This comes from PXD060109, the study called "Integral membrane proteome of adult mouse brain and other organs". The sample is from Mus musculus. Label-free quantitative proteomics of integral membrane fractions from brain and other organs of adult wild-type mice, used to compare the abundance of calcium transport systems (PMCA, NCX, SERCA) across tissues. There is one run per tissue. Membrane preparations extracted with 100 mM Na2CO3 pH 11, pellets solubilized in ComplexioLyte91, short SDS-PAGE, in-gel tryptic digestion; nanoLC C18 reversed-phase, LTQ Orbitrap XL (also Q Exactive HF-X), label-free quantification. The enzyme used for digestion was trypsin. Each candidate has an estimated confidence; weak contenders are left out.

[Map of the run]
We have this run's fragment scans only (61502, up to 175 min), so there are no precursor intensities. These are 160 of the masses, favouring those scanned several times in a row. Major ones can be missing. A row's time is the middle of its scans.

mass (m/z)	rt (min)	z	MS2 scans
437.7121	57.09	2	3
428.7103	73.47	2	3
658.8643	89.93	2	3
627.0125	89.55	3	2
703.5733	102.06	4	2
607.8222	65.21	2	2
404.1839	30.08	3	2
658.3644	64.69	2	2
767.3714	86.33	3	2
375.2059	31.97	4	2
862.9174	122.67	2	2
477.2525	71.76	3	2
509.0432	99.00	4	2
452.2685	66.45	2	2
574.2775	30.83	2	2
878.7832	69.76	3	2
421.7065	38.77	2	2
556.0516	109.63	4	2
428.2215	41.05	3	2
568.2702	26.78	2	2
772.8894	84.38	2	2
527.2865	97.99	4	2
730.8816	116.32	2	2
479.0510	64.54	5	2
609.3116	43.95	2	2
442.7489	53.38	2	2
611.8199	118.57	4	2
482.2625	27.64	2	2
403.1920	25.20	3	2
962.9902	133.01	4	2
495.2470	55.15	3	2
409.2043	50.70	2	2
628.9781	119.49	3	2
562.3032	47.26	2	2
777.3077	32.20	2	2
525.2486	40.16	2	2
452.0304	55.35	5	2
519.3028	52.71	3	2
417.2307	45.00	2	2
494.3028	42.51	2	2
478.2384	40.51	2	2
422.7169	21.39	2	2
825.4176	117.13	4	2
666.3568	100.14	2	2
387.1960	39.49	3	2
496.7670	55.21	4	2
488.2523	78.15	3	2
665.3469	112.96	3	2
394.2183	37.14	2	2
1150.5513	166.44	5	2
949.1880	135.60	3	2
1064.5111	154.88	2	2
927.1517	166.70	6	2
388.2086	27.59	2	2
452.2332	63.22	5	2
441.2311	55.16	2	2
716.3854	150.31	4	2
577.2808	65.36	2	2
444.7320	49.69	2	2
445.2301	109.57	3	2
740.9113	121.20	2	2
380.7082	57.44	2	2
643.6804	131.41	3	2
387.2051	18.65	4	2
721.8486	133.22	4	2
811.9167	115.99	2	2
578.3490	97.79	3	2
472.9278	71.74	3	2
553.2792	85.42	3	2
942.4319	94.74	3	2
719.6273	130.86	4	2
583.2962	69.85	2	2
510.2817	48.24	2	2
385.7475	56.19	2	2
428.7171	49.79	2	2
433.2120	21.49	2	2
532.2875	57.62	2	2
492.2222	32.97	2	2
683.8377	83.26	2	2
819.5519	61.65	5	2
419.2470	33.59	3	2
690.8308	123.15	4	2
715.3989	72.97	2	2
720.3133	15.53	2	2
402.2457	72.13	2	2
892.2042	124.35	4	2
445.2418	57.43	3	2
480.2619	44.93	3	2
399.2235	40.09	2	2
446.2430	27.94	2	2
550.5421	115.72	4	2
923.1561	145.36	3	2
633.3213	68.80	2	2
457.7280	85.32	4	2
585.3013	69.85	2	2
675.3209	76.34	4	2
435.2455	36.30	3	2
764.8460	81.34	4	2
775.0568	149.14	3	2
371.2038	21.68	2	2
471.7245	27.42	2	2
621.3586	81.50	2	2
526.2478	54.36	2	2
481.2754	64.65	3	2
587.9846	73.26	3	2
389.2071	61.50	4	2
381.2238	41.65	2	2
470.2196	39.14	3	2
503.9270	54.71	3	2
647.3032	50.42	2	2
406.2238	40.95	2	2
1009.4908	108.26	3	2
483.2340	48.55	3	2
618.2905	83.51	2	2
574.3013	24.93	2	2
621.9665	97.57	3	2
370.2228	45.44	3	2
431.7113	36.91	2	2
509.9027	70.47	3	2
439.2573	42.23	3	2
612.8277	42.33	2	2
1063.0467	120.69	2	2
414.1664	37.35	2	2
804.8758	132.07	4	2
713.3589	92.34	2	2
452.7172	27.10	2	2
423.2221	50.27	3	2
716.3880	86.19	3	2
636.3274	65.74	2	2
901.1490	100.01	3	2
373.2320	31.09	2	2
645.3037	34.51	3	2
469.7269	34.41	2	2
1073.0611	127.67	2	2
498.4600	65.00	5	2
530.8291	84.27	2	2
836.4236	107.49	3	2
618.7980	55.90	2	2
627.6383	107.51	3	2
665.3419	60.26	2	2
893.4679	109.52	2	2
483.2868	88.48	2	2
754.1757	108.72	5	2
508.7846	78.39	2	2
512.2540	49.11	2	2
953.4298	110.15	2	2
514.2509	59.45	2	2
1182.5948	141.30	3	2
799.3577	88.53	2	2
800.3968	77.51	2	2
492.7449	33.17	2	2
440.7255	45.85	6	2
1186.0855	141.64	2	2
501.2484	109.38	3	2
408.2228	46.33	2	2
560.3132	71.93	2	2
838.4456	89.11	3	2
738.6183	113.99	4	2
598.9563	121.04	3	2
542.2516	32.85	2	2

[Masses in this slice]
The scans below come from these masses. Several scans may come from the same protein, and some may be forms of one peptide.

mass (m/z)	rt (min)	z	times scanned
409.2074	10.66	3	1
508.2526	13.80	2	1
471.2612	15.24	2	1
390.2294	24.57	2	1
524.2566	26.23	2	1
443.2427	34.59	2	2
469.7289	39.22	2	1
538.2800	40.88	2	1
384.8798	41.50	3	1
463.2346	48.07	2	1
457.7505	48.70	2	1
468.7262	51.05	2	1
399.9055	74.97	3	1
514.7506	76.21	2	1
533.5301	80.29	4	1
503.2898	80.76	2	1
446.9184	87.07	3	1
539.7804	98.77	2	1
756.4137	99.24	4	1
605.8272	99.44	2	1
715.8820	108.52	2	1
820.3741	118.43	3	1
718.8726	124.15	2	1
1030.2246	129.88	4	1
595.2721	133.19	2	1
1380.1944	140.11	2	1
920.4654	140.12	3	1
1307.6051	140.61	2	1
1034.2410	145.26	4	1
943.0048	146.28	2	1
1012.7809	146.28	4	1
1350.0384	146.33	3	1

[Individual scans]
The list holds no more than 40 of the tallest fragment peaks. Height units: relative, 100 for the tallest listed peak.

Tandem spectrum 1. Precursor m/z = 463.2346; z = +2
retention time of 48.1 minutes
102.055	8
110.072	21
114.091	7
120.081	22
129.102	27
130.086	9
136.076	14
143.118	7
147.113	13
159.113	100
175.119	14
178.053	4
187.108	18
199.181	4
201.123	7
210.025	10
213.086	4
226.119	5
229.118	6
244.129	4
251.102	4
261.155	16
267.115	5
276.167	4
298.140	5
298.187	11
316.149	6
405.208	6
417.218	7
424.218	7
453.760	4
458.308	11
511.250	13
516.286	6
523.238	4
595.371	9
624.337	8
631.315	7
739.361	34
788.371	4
Likeliest peptide: SVDLSYNK
Estimated probability: 99%
Peaks accounted for: [(159.113, "a2"), (739.361, "y6"), (129.102, "y1-H2O"), (187.108, "b2"), (261.155, "y2"), (136.076, "immonium Y"), (511.250, "y4"), (147.113, "y1"), (130.086, "y1-NH3"), (624.337, "y5"), (424.218, "y3"), (201.123, "int. LS"), (316.149, "int. DLS"), (229.118, "int. DL"), (298.140, "int. DLS-H2O"), (244.129, "y2-NH3"), (251.102, "int. SY")]

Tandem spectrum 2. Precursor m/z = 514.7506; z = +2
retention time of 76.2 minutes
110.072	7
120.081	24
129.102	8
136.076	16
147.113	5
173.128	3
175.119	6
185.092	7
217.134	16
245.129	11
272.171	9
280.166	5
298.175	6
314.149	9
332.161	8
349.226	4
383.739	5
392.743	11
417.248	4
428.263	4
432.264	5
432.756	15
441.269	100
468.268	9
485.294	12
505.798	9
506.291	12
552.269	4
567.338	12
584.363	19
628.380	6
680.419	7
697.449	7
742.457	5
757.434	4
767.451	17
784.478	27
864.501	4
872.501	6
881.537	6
Likeliest peptide: EAYLEFEK
Estimated probability: 90%
Peaks accounted for: [(120.081, "immonium F"), (136.076, "immonium Y"), (129.102, "y1-H2O"), (147.113, "y1"), (552.269, "y4")]

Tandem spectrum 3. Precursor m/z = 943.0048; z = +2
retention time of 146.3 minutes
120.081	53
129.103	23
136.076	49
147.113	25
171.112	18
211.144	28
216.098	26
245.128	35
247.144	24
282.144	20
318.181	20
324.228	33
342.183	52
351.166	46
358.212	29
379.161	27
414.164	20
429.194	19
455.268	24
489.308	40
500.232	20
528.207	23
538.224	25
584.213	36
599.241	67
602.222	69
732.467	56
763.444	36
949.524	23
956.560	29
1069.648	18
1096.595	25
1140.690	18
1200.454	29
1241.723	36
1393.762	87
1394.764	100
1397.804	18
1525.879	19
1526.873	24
Likeliest peptide: SAGYLPSLFWGFITLGR
Estimated probability: 90%
Peaks accounted for: [(1394.764, "y12 M+1"), (1393.762, "y12"), (120.081, "immonium F"), (136.076, "immonium Y"), (351.166, "a4"), (763.444, "y7"), (379.161, "b4"), (216.098, "b3"), (1096.595, "y9"), (949.524, "y8"), (318.181, "int. GFI")]
Likely co-fragmented peptide: M(ox)DGGPGAPGSGDNAPTTEALFVALGAGVTALSHPLLYVK, 4+, precursor 942.73. Ions: y1 147.113, b7 602.222, y6 732.467, y8 956.560, b14 1200.454, y11 1241.723, y15 1525.879

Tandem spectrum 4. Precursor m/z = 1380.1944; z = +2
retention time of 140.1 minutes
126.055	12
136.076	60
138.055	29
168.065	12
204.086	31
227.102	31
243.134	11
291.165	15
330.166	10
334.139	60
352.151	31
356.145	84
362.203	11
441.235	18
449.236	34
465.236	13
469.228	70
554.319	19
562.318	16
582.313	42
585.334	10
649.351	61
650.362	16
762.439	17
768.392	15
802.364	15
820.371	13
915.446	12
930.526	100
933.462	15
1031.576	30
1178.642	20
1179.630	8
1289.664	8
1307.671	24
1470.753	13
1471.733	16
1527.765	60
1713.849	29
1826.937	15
Likeliest peptide: TSYLPEEILWGYEFTPAISLSASGK
Estimated probability: 99%
Peaks accounted for: [(930.526, "y10"), (356.145, "int. PEE"), (469.228, "int. LPEE"), (649.351, "y7"), (1527.765, "y15"), (334.139, "b3-H2O"), (136.076, "immonium Y"), (582.313, "int. PEEIL"), (449.236, "y5"), (352.151, "b3"), (227.102, "int. PE"), (1031.576, "y11"), (1713.849, "y16"), (1307.671, "y13"), (1178.642, "y12"), (762.439, "y8"), (562.318, "y6"), (1826.937, "y17"), (768.392, "int. PEEILW"), (802.364, "b7-H2O"), (933.462, "b8"), (291.165, "y3"), (1470.753, "y14"), (465.236, "b4"), (820.371, "b7"), (915.446, "b8-H2O"), (362.203, "y4"), (243.134, "int. EI")]

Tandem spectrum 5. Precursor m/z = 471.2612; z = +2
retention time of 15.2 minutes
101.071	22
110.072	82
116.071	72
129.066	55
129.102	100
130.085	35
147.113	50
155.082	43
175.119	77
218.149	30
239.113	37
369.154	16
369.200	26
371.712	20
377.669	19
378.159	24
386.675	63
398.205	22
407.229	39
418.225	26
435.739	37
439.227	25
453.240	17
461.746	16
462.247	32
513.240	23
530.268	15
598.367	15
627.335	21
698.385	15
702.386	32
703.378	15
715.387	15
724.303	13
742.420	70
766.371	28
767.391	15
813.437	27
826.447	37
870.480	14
Likeliest peptide: AGAGSTRPKP
Estimated probability: 98%
Peaks accounted for: [(116.071, "y1"), (742.420, "y7"), (129.066, "b2"), (407.229, "y8^2+"), (826.447, "b9"), (435.739, "y9^2+"), (239.113, "b4-H2O"), (101.071, "a2"), (371.712, "y7^2+"), (598.367, "y5"), (870.480, "y9")]

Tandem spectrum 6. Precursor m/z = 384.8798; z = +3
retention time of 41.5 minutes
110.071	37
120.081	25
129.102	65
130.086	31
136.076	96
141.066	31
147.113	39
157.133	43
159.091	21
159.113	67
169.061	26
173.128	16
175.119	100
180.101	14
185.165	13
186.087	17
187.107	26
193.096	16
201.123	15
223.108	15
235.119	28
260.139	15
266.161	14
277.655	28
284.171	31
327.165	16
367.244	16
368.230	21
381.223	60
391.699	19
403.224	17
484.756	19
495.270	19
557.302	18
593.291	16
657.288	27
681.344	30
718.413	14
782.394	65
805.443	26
Likeliest peptide: ALYSSIKNEK
Estimated probability: 90%
Peaks accounted for: [(136.076, "immonium Y"), (129.102, "y1-H2O"), (157.133, "a2"), (147.113, "y1"), (130.086, "y1-NH3"), (805.443, "y7"), (484.756, "y8^2+"), (403.224, "y7^2+"), (718.413, "y6")]

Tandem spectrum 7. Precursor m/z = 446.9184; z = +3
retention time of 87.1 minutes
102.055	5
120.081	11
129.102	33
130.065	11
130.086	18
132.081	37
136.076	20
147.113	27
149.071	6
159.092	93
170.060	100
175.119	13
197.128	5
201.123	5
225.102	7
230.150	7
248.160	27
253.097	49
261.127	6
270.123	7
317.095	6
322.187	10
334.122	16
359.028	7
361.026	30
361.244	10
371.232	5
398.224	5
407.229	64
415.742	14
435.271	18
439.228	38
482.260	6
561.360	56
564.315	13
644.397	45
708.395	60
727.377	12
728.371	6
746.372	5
Likeliest peptide: IKEIQYEIFR
Estimated probability: 90%
Peaks accounted for: [(136.076, "immonium Y"), (435.271, "y3"), (564.315, "y4"), (175.119, "y1"), (727.377, "y5"), (120.081, "immonium F"), (322.187, "y2"), (102.055, "immonium E"), (371.232, "b3")]

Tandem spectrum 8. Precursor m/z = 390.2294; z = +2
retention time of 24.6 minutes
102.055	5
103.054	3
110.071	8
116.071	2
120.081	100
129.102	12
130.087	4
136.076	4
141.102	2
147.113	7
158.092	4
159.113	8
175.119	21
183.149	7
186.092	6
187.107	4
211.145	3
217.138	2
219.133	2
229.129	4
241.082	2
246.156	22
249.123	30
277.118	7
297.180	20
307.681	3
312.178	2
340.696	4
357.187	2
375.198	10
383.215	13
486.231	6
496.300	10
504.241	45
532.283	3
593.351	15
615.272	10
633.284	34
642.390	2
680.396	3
Likeliest peptide: VSPLAHR
Estimated probability: 99%
Peaks accounted for: [(175.119, "y1"), (297.180, "y5^2+"), (593.351, "y5"), (383.215, "y3"), (496.300, "y4"), (110.071, "immonium H"), (159.113, "a2"), (187.107, "b2"), (158.092, "y1-NH3"), (340.696, "y6^2+"), (312.178, "y2")]

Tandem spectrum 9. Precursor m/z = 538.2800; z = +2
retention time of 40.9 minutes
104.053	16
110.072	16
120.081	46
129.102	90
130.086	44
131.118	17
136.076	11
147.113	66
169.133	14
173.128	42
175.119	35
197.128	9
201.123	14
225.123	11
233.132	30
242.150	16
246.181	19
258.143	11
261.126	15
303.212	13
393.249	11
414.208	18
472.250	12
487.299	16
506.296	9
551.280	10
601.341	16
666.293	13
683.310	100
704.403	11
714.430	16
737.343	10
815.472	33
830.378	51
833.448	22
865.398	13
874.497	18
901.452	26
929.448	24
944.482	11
Likeliest peptide: RQEPGDFVK
Estimated probability: 99%
Peaks accounted for: [(683.310, "b6"), (129.102, "y1-H2O"), (147.113, "y1"), (830.378, "b7"), (120.081, "immonium F"), (130.086, "y1-NH3"), (901.452, "a8"), (929.448, "b8"), (246.181, "y2"), (414.208, "b3"), (393.249, "y3")]

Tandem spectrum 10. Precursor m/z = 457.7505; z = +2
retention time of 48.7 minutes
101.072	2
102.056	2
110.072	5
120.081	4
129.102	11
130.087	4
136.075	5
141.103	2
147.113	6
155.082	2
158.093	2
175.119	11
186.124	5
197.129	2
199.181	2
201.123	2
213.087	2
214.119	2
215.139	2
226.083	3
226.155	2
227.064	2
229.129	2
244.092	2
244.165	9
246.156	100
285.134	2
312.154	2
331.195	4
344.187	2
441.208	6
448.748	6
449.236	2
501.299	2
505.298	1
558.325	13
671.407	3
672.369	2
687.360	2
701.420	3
Likeliest peptide: QDIGGLSPK
Estimated probability: 99%
Peaks accounted for: [(558.325, "y6"), (129.102, "y1-H2O"), (244.165, "y2"), (147.113, "y1"), (448.748, "precursor-H2O^2+"), (130.087, "y1-NH3"), (331.195, "y3"), (671.407, "y7"), (226.083, "b2-H2O"), (101.072, "a1"), (501.299, "y5"), (226.155, "y2-H2O"), (244.092, "b2"), (449.236, "precursor-NH3^2+"), (227.064, "b2-NH3")]

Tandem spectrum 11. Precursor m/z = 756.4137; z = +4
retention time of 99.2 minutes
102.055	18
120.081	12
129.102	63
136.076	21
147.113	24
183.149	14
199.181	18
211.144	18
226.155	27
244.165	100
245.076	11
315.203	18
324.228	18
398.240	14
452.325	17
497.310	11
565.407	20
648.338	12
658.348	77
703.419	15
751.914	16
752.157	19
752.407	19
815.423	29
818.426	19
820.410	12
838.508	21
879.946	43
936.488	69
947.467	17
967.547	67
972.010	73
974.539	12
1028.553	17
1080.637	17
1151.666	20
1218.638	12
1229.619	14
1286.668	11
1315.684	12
Likeliest peptide: KPLLLSADELALETRPAEKEDTSSLAPK
Estimated probability: 99%
Peaks accounted for: [(244.165, "y2"), (972.010, "y18^2+"), (936.488, "y17^2+"), (967.547, "b9"), (129.102, "y1-H2O"), (879.946, "y16^2+"), (815.423, "y15^2+"), (226.155, "b2"), (147.113, "y1"), (838.508, "b8"), (1151.666, "b11"), (565.407, "b5"), (752.157, "precursor-NH3^4+"), (818.426, "y8"), (752.407, "precursor-NH3^4+ M+1"), (211.144, "int. PL"), (102.055, "immonium E"), (315.203, "y3"), (324.228, "int. PLL"), (1028.553, "y19^2+"), (452.325, "b4"), (1080.637, "b10"), (947.467, "y9"), (751.914, "precursor-H2O^4+"), (1229.619, "y23^2+"), (183.149, "int. PL-CO"), (648.338, "y18^3+"), (974.539, "b18^2+"), (497.310, "y5-H2O"), (245.076, "int. DE")]

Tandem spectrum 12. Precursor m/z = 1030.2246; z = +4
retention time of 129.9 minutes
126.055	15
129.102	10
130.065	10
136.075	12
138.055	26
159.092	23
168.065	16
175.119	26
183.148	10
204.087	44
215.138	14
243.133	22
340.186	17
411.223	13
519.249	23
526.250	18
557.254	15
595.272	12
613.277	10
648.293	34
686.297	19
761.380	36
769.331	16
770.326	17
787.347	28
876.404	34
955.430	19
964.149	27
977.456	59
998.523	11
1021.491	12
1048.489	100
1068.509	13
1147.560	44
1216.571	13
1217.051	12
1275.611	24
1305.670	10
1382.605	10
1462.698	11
Likeliest peptide: IEENAETPALEDSLSSPLESQQQC(cam)WQVATDIENTER
Estimated probability: 90%
Peaks accounted for: [(1048.489, "y9"), (977.456, "y8"), (1147.560, "y10"), (761.380, "y6"), (876.404, "y7"), (648.293, "y5"), (787.347, "b7"), (175.119, "y1"), (1275.611, "y11"), (519.249, "y4"), (159.092, "immonium W"), (243.133, "b2"), (955.430, "b9"), (686.297, "b6"), (526.250, "int. PALED"), (770.326, "b7-NH3"), (340.186, "int. PLE"), (769.331, "b7-H2O"), (557.254, "b5"), (215.138, "a2"), (411.223, "int. PALE"), (1068.509, "b10"), (1216.571, "y20^2+"), (613.277, "int. PALEDS"), (1382.605, "b13-NH3")]

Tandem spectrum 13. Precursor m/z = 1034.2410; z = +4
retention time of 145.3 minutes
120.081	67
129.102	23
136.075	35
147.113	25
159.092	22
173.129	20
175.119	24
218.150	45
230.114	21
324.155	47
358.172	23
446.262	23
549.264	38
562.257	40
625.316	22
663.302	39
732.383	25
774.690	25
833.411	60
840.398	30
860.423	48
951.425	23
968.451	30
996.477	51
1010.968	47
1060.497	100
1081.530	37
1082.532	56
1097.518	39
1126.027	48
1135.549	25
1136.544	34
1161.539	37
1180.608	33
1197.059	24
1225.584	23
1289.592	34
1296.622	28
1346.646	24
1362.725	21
Likeliest peptide: C(pyrocam)PHPLTFDVNNTLHLDYVMAAANLFAQTYGLTGSQDR
Estimated probability: 30%
Peaks accounted for: [(1060.497, "b18^2+"), (120.081, "immonium F"), (833.411, "y8"), (996.477, "y9"), (1126.027, "b19^2+"), (1010.968, "b17^2+"), (562.257, "y5"), (1097.518, "y10"), (663.302, "y6"), (549.264, "y10^2+"), (1161.539, "b20^2+"), (136.075, "immonium Y"), (1289.592, "b23^2+"), (1296.622, "y12"), (774.690, "b20^3+"), (1197.059, "b21^2+"), (175.119, "y1"), (1225.584, "y11"), (230.114, "int. QT")]

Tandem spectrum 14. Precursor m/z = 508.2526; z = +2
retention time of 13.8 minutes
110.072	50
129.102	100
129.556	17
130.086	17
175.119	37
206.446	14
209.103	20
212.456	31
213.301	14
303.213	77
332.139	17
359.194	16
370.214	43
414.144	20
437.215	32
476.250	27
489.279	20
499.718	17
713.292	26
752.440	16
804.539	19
Likeliest peptide: M(ox)EHIADKR
Estimated probability: 99%
Peaks accounted for: [(303.213, "y2"), (110.072, "immonium H"), (370.214, "y6^2+"), (175.119, "y1"), (437.215, "int. HIAD"), (476.250, "precursor-CH4SO^2+"), (713.292, "b6"), (489.279, "y4"), (414.144, "b3")]

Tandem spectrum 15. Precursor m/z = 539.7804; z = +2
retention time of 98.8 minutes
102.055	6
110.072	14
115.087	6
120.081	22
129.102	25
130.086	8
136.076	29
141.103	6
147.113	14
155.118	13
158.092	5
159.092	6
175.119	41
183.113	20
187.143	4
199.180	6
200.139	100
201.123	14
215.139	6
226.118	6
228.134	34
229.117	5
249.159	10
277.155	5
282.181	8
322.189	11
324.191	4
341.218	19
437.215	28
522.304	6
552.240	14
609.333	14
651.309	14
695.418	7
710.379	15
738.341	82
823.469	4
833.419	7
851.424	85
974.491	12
Likeliest peptide: NLLSVDFDR
Estimated probability: 99%
Peaks accounted for: [(200.139, "a2"), (851.424, "y7"), (738.341, "y6"), (175.119, "y1"), (228.134, "b2"), (437.215, "y3"), (120.081, "immonium F"), (183.113, "int. LS-H2O"), (341.218, "b3"), (651.309, "y5"), (552.240, "y4"), (201.123, "int. LS"), (833.419, "y7-H2O"), (158.092, "y1-NH3"), (324.191, "b3-NH3")]

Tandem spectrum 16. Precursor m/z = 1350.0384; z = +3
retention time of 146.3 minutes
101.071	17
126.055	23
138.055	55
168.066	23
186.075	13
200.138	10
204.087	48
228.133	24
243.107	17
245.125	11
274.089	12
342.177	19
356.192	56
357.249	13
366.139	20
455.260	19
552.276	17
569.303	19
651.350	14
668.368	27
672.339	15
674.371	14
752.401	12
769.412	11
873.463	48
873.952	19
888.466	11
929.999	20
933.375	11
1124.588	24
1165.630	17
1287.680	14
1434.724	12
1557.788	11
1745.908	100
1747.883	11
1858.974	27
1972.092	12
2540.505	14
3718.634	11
Likeliest peptide: LNQVNVTFQVDTASDSPFLILPLTFYHVVDETSPLK
Estimated probability: 90%
Peaks accounted for: [(1745.908, "y15"), (356.192, "b3"), (873.463, "y15^2+"), (1858.974, "y16"), (668.368, "b6"), (1124.588, "y10"), (228.133, "b2"), (929.999, "y16^2+"), (569.303, "b5"), (342.177, "int. NQV"), (455.260, "b4"), (101.071, "immonium Q"), (552.276, "b5-NH3"), (243.107, "int. NQ"), (674.371, "y6"), (651.350, "b6-NH3"), (357.249, "y3"), (1972.092, "y17"), (1434.724, "y12"), (769.412, "b7"), (1557.788, "y28-H2O^2+"), (888.466, "y8"), (200.138, "a2")]

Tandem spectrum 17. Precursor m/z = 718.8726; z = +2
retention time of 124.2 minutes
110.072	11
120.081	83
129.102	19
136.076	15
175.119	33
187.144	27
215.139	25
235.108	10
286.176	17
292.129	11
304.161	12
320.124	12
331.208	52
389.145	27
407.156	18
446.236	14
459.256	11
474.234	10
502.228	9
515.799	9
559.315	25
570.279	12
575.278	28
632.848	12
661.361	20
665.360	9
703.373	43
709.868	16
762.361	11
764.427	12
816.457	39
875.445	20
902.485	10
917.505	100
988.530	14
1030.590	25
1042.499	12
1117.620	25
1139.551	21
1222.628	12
Likeliest peptide: TLSDFNSLISSPR
Estimated probability: 90%
Peaks accounted for: [(120.081, "immonium F"), (175.119, "y1"), (187.144, "a2"), (559.315, "y5"), (215.139, "b2"), (709.868, "precursor-H2O^2+"), (446.236, "y4")]

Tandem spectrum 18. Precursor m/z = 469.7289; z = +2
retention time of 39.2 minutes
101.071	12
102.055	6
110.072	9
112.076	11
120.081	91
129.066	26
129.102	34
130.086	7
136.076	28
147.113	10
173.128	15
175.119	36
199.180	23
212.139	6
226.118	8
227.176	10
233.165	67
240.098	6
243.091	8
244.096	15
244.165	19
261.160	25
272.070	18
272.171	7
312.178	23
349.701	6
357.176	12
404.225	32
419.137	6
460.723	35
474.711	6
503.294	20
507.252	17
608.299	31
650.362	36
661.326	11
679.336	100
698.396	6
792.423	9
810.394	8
Likeliest peptide: QC(cam)FVTQR
Estimated probability: 99%
Peaks accounted for: [(120.081, "immonium F"), (650.362, "y5"), (175.119, "y1"), (460.723, "precursor-H2O^2+"), (404.225, "y3"), (503.294, "y4"), (272.070, "b2-NH3"), (101.071, "a1"), (810.394, "y6"), (419.137, "b3-NH3")]
Likely co-fragmented peptide: FLATSSTGR, 2+, precursor 470.25. Ions: b2 261.160, y5 507.252, y6 608.299, y7 679.336, y8 792.423

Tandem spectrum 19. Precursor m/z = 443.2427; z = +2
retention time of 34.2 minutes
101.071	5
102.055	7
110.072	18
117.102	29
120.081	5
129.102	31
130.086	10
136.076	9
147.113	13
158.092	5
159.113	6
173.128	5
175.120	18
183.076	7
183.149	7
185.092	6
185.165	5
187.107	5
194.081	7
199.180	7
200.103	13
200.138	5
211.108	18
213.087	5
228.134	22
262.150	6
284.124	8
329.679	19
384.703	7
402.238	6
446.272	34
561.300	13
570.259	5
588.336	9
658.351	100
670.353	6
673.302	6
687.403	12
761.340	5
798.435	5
Likeliest peptide: VQPDAISR
Estimated probability: 99%
Peaks accounted for: [(658.351, "y6"), (446.272, "y4"), (228.134, "b2"), (329.679, "y6^2+"), (211.108, "b2-NH3"), (175.120, "y1"), (561.300, "y5"), (284.124, "int. PDA"), (384.703, "y7-H2O^2+"), (185.092, "int. PD-CO"), (262.150, "y2"), (200.138, "a2"), (213.087, "int. PD"), (101.071, "immonium Q"), (158.092, "y1-NH3")]

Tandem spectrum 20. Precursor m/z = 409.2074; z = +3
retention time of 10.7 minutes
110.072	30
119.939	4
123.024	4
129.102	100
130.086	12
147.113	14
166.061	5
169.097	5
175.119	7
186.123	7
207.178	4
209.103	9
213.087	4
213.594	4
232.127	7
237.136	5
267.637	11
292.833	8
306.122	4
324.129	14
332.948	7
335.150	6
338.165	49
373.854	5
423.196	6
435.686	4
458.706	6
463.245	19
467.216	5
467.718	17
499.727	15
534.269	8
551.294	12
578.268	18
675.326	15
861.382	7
Likeliest peptide: KVHADPDC(cam)RK
Estimated probability: 99%
Peaks accounted for: [(129.102, "y1-H2O"), (338.165, "y5^2+"), (110.072, "immonium H"), (463.245, "y3"), (578.268, "y4"), (675.326, "y5"), (499.727, "y8^2+"), (324.129, "int. HAD"), (147.113, "y1"), (130.086, "y1-NH3"), (551.294, "b5"), (267.637, "b5-NH3^2+"), (209.103, "int. HA"), (534.269, "b5-NH3"), (232.127, "y3^2+"), (861.382, "y7"), (423.196, "int. VHAD"), (237.136, "int. VH"), (213.087, "int. DP")]

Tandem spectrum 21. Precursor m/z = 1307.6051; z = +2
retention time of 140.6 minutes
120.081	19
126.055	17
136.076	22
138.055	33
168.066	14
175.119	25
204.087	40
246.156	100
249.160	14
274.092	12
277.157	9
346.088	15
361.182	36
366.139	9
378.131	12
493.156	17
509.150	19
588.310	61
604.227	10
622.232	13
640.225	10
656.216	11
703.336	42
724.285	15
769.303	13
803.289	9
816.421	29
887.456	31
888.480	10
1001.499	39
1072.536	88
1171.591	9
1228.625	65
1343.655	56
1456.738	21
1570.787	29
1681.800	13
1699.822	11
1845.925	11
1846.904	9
Likeliest peptide: IYDDDFFQNLDGVANALDNIDAR
Estimated probability: 99%
Peaks accounted for: [(246.156, "y2"), (1072.536, "y10"), (1228.625, "y12"), (588.310, "y5"), (1343.655, "y13"), (703.336, "y6"), (1001.499, "y9"), (361.182, "y3"), (887.456, "y8"), (1570.787, "y15"), (816.421, "y7"), (175.119, "y1"), (136.076, "immonium Y"), (1456.738, "y14"), (120.081, "immonium F"), (509.150, "int. YDDD"), (493.156, "int. DDDF"), (346.088, "int. DDD"), (249.160, "a2"), (1681.800, "y16-NH3"), (622.232, "b5"), (769.303, "b6"), (378.131, "int. DDF"), (604.227, "b5-H2O"), (277.157, "b2")]

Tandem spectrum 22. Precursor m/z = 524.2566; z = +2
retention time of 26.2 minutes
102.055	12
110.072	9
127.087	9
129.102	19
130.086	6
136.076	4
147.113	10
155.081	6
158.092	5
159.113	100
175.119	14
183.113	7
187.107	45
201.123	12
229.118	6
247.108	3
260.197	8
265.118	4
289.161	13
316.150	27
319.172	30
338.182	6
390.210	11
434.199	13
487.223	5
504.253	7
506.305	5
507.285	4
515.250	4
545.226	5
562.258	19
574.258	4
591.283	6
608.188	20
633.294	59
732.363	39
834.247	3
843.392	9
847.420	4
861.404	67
Likeliest peptide: SVEVAQDGSR
Estimated probability: 99%
Peaks accounted for: [(159.113, "a2"), (861.404, "y8"), (633.294, "y6"), (187.107, "b2"), (732.363, "y7"), (319.172, "y3"), (316.150, "b3"), (562.258, "y5"), (175.119, "y1"), (434.199, "y4"), (102.055, "immonium E"), (201.123, "int. VE-CO"), (843.392, "y8-H2O"), (229.118, "int. VE"), (158.092, "y1-NH3"), (545.226, "y5-NH3"), (515.250, "precursor-H2O^2+")]

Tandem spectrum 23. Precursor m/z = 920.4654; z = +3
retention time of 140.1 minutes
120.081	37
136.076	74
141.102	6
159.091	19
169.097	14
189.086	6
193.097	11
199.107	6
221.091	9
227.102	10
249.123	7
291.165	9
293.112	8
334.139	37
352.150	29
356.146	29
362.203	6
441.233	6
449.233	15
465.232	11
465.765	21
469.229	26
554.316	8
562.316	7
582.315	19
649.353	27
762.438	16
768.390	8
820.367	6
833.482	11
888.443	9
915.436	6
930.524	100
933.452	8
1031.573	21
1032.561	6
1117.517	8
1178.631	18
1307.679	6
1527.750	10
The same neutral mass as scan 4, at another charge and at about the same time. Shared peaks include scan 4's y6, y7, y8, y10, y11, y12, y13 and y15.
Likeliest peptide: TSYLPEEILWGYEFTPAISLSASGK
Estimated probability: 99%
Peaks accounted for: [(930.524, "y10"), (136.076, "immonium Y"), (120.081, "immonium F"), (334.139, "b3-H2O"), (352.150, "b3"), (356.146, "int. PEE"), (649.353, "y7"), (469.229, "int. LPEE"), (465.765, "y10^2+"), (1031.573, "y11"), (582.315, "int. PEEIL"), (159.091, "immonium W"), (1178.631, "y12"), (762.438, "y8"), (449.233, "y5"), (169.097, "int. PA"), (193.097, "int. GY-CO"), (465.232, "b4"), (227.102, "int. PE"), (1527.750, "y15"), (291.165, "y3"), (221.091, "int. GY"), (933.452, "b8"), (768.390, "int. PEEILW"), (293.112, "int. YE"), (562.316, "y6"), (249.123, "int. FT"), (915.436, "b8-H2O"), (1307.679, "y13"), (189.086, "b2"), (362.203, "y4"), (820.367, "b7"), (199.107, "int. TP"), (141.102, "int. PA-CO")]

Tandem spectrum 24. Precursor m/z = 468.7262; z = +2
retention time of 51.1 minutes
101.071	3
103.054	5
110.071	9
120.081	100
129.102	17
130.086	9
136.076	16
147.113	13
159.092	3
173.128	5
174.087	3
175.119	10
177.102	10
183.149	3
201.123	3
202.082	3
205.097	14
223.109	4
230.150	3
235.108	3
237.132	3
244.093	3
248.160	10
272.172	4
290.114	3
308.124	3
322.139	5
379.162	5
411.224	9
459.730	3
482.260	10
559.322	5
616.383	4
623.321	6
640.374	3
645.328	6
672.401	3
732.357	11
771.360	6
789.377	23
Likeliest peptide: FGSYAYTK
Estimated probability: 99%
Peaks accounted for: [(120.081, "immonium F"), (789.377, "y7"), (129.102, "y1-H2O"), (136.076, "immonium Y"), (205.097, "b2"), (147.113, "y1"), (732.357, "y6"), (248.160, "y2"), (177.102, "a2"), (482.260, "y4"), (130.086, "y1-NH3"), (411.224, "y3"), (771.360, "y7-H2O"), (645.328, "y5"), (379.162, "int. GSYA"), (322.139, "int. SYA"), (235.108, "int. YA"), (290.114, "int. GSY-H2O"), (230.150, "y2-H2O"), (308.124, "int. GSY")]

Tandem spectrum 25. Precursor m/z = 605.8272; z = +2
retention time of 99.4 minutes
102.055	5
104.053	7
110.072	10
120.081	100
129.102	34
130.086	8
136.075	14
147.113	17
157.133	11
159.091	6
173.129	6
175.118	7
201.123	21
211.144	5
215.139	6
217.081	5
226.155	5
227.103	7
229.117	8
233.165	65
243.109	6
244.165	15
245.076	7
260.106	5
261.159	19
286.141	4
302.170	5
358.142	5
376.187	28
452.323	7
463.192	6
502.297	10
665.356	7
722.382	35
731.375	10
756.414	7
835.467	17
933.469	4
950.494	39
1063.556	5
Likeliest peptide: FLDIGYNQLK
Estimated probability: 99%
Peaks accounted for: [(120.081, "immonium F"), (233.165, "a2"), (950.494, "y8"), (722.382, "y6"), (129.102, "y1-H2O"), (376.187, "b3"), (201.123, "int. LD-CO"), (261.159, "b2"), (835.467, "y7"), (147.113, "y1"), (136.075, "immonium Y"), (502.297, "y4"), (130.086, "y1-NH3"), (229.117, "int. LD"), (665.356, "y5"), (463.192, "int. GYNQ"), (243.109, "int. NQ"), (286.141, "int. DIG"), (933.469, "y8-NH3")]

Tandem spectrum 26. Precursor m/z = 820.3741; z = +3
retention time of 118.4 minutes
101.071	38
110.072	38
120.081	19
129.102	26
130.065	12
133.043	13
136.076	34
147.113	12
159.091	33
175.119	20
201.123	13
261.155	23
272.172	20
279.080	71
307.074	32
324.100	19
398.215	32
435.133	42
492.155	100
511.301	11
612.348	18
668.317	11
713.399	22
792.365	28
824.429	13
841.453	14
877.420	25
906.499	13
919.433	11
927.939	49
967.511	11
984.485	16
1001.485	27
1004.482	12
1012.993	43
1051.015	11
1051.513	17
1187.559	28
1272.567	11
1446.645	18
Likeliest peptide: C(cam)YQ(-nh3)GLTGLHC(cam)VWC(cam)QTTLHNK
Estimated probability: 75%
Peaks accounted for: [(492.155, "b4"), (927.939, "y15^2+"), (1012.993, "y17^2+"), (435.133, "b3"), (101.071, "immonium Q"), (110.072, "immonium H"), (136.076, "immonium Y"), (159.091, "immonium W"), (398.215, "y3"), (1187.559, "y9"), (792.365, "y12^2+"), (1001.485, "y8"), (129.102, "y1-H2O"), (877.420, "y14^2+"), (261.155, "y2"), (713.399, "y6"), (324.100, "b2"), (612.348, "y5"), (1446.645, "y11"), (984.485, "y16^2+"), (841.453, "y7"), (824.429, "y7-NH3"), (133.043, "a1"), (147.113, "y1"), (1004.482, "y17-NH3^2+"), (919.433, "y15-NH3^2+"), (511.301, "y4"), (1272.567, "b11")]

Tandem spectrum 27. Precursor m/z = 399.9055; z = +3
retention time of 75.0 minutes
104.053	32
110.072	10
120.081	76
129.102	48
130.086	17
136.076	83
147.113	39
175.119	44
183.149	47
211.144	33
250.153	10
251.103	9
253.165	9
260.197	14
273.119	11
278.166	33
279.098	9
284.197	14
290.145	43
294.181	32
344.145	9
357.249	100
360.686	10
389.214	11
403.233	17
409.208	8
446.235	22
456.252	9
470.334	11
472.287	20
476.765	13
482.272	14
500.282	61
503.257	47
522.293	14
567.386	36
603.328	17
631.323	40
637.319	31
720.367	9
Likeliest peptide: LRETMPLPLK
Estimated probability: 99%
Peaks accounted for: [(357.249, "y3"), (500.282, "b4"), (129.102, "y1-H2O"), (631.323, "b5"), (147.113, "y1"), (567.386, "y5"), (104.053, "immonium M"), (472.287, "a4"), (603.328, "a5"), (130.086, "y1-NH3"), (260.197, "y2"), (482.272, "b4-H2O"), (284.197, "y5^2+"), (470.334, "y4"), (456.252, "y8-NH3^2+"), (253.165, "b2-NH3")]

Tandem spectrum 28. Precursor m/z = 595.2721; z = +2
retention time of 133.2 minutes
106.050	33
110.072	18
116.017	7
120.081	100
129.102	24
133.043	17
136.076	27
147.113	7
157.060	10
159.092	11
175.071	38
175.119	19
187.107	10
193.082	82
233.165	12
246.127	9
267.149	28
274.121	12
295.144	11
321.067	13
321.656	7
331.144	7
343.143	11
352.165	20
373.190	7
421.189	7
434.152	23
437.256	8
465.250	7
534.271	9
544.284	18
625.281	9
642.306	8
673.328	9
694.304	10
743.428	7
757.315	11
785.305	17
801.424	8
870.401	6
Likeliest peptide: FFGLC(cam)C(cam)LVSS
Estimated probability: 99%
Peaks accounted for: [(120.081, "immonium F"), (193.082, "y2"), (175.071, "y2-H2O"), (106.050, "y1"), (267.149, "a2"), (434.152, "int. LC(cam)C(cam)"), (352.165, "b3"), (133.043, "immonium C(cam)"), (785.305, "b6"), (321.067, "int. C(cam)C(cam)"), (274.121, "int. LC(cam)"), (757.315, "a6"), (295.144, "b2"), (187.107, "int. VS"), (625.281, "b5"), (246.127, "int. LC(cam)-CO"), (437.256, "a4"), (373.190, "int. C(cam)LV"), (331.144, "int. GLC(cam)"), (465.250, "b4")]

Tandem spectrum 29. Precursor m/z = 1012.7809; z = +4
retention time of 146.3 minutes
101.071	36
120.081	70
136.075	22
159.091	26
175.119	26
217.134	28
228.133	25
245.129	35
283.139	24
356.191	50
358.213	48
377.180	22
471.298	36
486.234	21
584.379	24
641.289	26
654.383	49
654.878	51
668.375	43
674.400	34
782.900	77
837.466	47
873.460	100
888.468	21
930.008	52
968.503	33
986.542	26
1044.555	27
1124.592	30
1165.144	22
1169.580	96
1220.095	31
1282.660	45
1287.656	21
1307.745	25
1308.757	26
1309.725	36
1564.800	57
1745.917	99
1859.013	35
Same neutral mass as scan 16, at another charge and at about the same time. The peaks in common include scan 16's b3, b6, y8, y10, y15, y15^2+, y16 and y16^2+.
Likeliest peptide: LNQVNVTFQVDTASDSPFLILPLTFYHVVDETSPLK
Estimated probability: 90%
Peaks accounted for: [(873.460, "y15^2+"), (1745.917, "y15"), (120.081, "immonium F"), (930.008, "y16^2+"), (356.191, "b3"), (358.213, "int. PFL"), (668.375, "b6"), (471.298, "int. PFLI"), (101.071, "immonium Q"), (245.129, "int. PF"), (1859.013, "y16"), (1124.592, "y10"), (217.134, "int. PF-CO"), (1044.555, "b9"), (986.542, "y17^2+"), (228.133, "b2"), (584.379, "int. PFLIL"), (377.180, "int. TFQ"), (136.075, "immonium Y"), (1165.144, "y20^2+"), (1287.656, "y11"), (888.468, "y8")]
Likely co-fragmented peptide: EIIGWPGGSGDGIFSPGGAISNMYAMLIAR, 3+, precursor 1013.17. Ions: y1 175.119, y6 674.400, y7 837.466, y8 968.503, y10 1169.580, y11 1282.660, y15 1564.800

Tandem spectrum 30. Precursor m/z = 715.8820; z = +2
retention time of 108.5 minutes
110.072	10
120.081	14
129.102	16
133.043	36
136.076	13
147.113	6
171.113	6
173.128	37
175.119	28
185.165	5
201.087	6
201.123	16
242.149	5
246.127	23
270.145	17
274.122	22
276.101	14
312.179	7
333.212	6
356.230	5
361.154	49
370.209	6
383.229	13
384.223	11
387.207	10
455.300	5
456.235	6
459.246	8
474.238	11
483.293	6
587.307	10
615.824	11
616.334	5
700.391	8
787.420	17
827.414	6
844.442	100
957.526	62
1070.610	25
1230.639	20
Likeliest peptide: SIC(cam)LLGSLQFHR
Estimated probability: 99%
Peaks accounted for: [(844.442, "y7"), (957.526, "y8"), (361.154, "b3"), (173.128, "a2"), (133.043, "immonium C(cam)"), (175.119, "y1"), (1070.610, "y9"), (246.127, "int. IC(cam)-CO"), (274.122, "int. IC(cam)"), (1230.639, "y10"), (787.420, "y6"), (201.123, "b2"), (120.081, "immonium F"), (615.824, "y10^2+"), (474.238, "b4"), (387.207, "int. IC(cam)L"), (110.072, "immonium H"), (587.307, "y4"), (459.246, "y3"), (700.391, "y5"), (312.179, "y2"), (171.113, "int. LG"), (827.414, "y7-NH3"), (242.149, "int. LQ")]

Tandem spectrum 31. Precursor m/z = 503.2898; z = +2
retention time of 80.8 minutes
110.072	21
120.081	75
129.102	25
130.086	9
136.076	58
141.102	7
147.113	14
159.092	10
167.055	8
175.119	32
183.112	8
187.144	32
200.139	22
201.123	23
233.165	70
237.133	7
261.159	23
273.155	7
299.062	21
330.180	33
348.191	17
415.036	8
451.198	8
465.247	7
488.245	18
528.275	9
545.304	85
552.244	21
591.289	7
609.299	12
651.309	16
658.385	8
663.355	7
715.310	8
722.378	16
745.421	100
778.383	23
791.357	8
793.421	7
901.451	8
Likeliest peptide: FISIPVSSR
Estimated probability: 99%
Peaks accounted for: [(745.421, "y7"), (545.304, "y5"), (120.081, "immonium F"), (233.165, "a2"), (330.180, "b3-H2O"), (175.119, "y1"), (261.159, "b2"), (201.123, "int. IS"), (348.191, "b3"), (528.275, "y5-NH3"), (183.112, "int. IS-H2O"), (658.385, "y6"), (273.155, "y5^2+")]
Likely co-fragmented peptide: DIVHSGLAYTM(ox)ER, 3+, precursor 503.25. Ions: y3 451.198, b4 465.247, y4 552.244, b6 609.299, y5 715.310, b7 722.378, b8 793.421

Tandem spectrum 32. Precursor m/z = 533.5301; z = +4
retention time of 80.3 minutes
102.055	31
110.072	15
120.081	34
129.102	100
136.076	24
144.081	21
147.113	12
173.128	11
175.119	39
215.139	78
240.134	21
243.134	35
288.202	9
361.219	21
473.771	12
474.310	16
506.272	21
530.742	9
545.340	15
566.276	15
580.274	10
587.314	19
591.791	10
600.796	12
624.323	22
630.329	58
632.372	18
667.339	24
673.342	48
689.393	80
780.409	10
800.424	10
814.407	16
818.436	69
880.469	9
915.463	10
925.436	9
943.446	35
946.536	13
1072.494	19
Likeliest peptide: LEESLREQAEKEGSALSVR
Estimated probability: 99%
Peaks accounted for: [(689.393, "y7"), (215.139, "a2"), (818.436, "y8"), (630.329, "y17^3+"), (673.342, "y18^3+"), (175.119, "y1"), (243.134, "b2"), (102.055, "immonium E"), (361.219, "y3"), (587.314, "y16^3+"), (632.372, "y6"), (545.340, "y5"), (946.536, "y9"), (473.771, "y9^2+"), (800.424, "y8-H2O"), (780.409, "y14^2+"), (880.469, "y16^2+")]

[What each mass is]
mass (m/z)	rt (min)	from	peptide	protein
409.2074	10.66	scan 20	KVHADPDC(cam)RK	Psd
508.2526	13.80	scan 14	M(ox)EHIADKR	Kcnj10
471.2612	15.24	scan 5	AGAGSTRPKP	Psd
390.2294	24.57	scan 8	VSPLAHR	Tbc1d10b
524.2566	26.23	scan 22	SVEVAQDGSR	Gabra3
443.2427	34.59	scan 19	VQPDAISR	Sbf1
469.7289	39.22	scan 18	QC(cam)FVTQR	Lrrtm1
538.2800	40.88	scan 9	RQEPGDFVK	Gabra3
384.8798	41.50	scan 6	ALYSSIKNEK	Psd
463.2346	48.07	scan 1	SVDLSYNK	Lrrtm1
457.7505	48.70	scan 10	QDIGGLSPK	Gabra3
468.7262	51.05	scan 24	FGSYAYTK	Gabra3
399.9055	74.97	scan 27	LRETMPLPLK	Rgs7bp
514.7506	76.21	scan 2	EAYLEFEK	Psd
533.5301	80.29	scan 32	LEESLREQAEKEGSALSVR	Kcnj10
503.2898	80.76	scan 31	FISIPVSSR	Mfsd4a
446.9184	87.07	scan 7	IKEIQYEIFR	Tenm3
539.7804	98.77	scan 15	NLLSVDFDR	Tenm3
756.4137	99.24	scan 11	KPLLLSADELALETRPAEKEDTSSLAPK	Mfsd4a
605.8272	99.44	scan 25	FLDIGYNQLK	Lrrtm1
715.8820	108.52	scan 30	SIC(cam)LLGSLQFHR	Rgs7bp
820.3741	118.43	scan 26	C(cam)YQ(-nh3)GLTGLHC(cam)VWC(cam)QTTLHNK (uncertain)	Dgkb, if the peptide is right
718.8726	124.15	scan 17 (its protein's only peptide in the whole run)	TLSDFNSLISSPR	Tulp4 (rests on one peptide)
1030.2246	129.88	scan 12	IEENAETPALEDSLSSPLESQQQC(cam)WQVATDIENTER	Rgs7bp
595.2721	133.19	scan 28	FFGLC(cam)C(cam)LVSS	Rgs7bp
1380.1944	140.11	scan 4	TSYLPEEILWGYEFTPAISLSASGK	Kcnj10
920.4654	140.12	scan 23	TSYLPEEILWGYEFTPAISLSASGK	Kcnj10
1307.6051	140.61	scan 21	IYDDDFFQNLDGVANALDNIDAR	Uba1
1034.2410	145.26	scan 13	C(pyrocam)PHPLTFDVNNTLHLDYVMAAANLFAQTYGLTGSQDR (only a guess)	Uba1, if the peptide is right
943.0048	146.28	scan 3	SAGYLPSLFWGFITLGR	Mfsd4a
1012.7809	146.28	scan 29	LNQVNVTFQVDTASDSPFLILPLTFYHVVDETSPLK	Kcnj10
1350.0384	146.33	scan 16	LNQVNVTFQVDTASDSPFLILPLTFYHVVDETSPLK	Kcnj10

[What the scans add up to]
- Scans 1, 18 and 25: 3 peptides of Leucine-rich repeat transmembrane neuronal protein 1 (Lrrtm1, Q8K377). These scans cover residues 141-148, 189-198 and 462-468 of its 522 residues.
- Scans 2, 5, 6 and 20: 4 peptides of PH and SEC7 domain-containing protein 1 (Psd, Q5DTT2). These scans cover residues 698-707, 766-775, 942-949 and 1015-1024 of its 1024 residues.
- Scans 3, 11 and 31: 3 peptides of Major facilitator superfamily domain-containing protein 4A (Mfsd4a, Q6PDC8). These scans cover residues 250-277 and 343-368 of its 510 residues.
- Scans 4, 14, 16, 23, 29 and 32: 4 peptides of ATP-sensitive inward rectifier potassium channel 10 (Kcnj10, Q9JM63). These scans cover residues 41-48, 231-266, 298-322 and 357-375 of its 379 residues.
- Scans 7 and 15: 2 peptides of Teneurin-3 (Tenm3, Q9WTS6). These scans cover residues 1789-1797 and 2103-2112 of its 2715 residues.
- Scans 9, 10, 22 and 24: 4 peptides of Gamma-aminobutyric acid receptor subunit alpha-3 (Gabra3, P26049). These scans cover residues 34-51, 209-216 and 230-239 of its 492 residues.
- Scans 12, 27, 28 and 30: 4 peptides of Regulator of G-protein signaling 7-binding protein (Rgs7bp, Q8BQP9). These scans cover residues 142-153, 169-204, 216-225 and 248-257 of its 257 residues.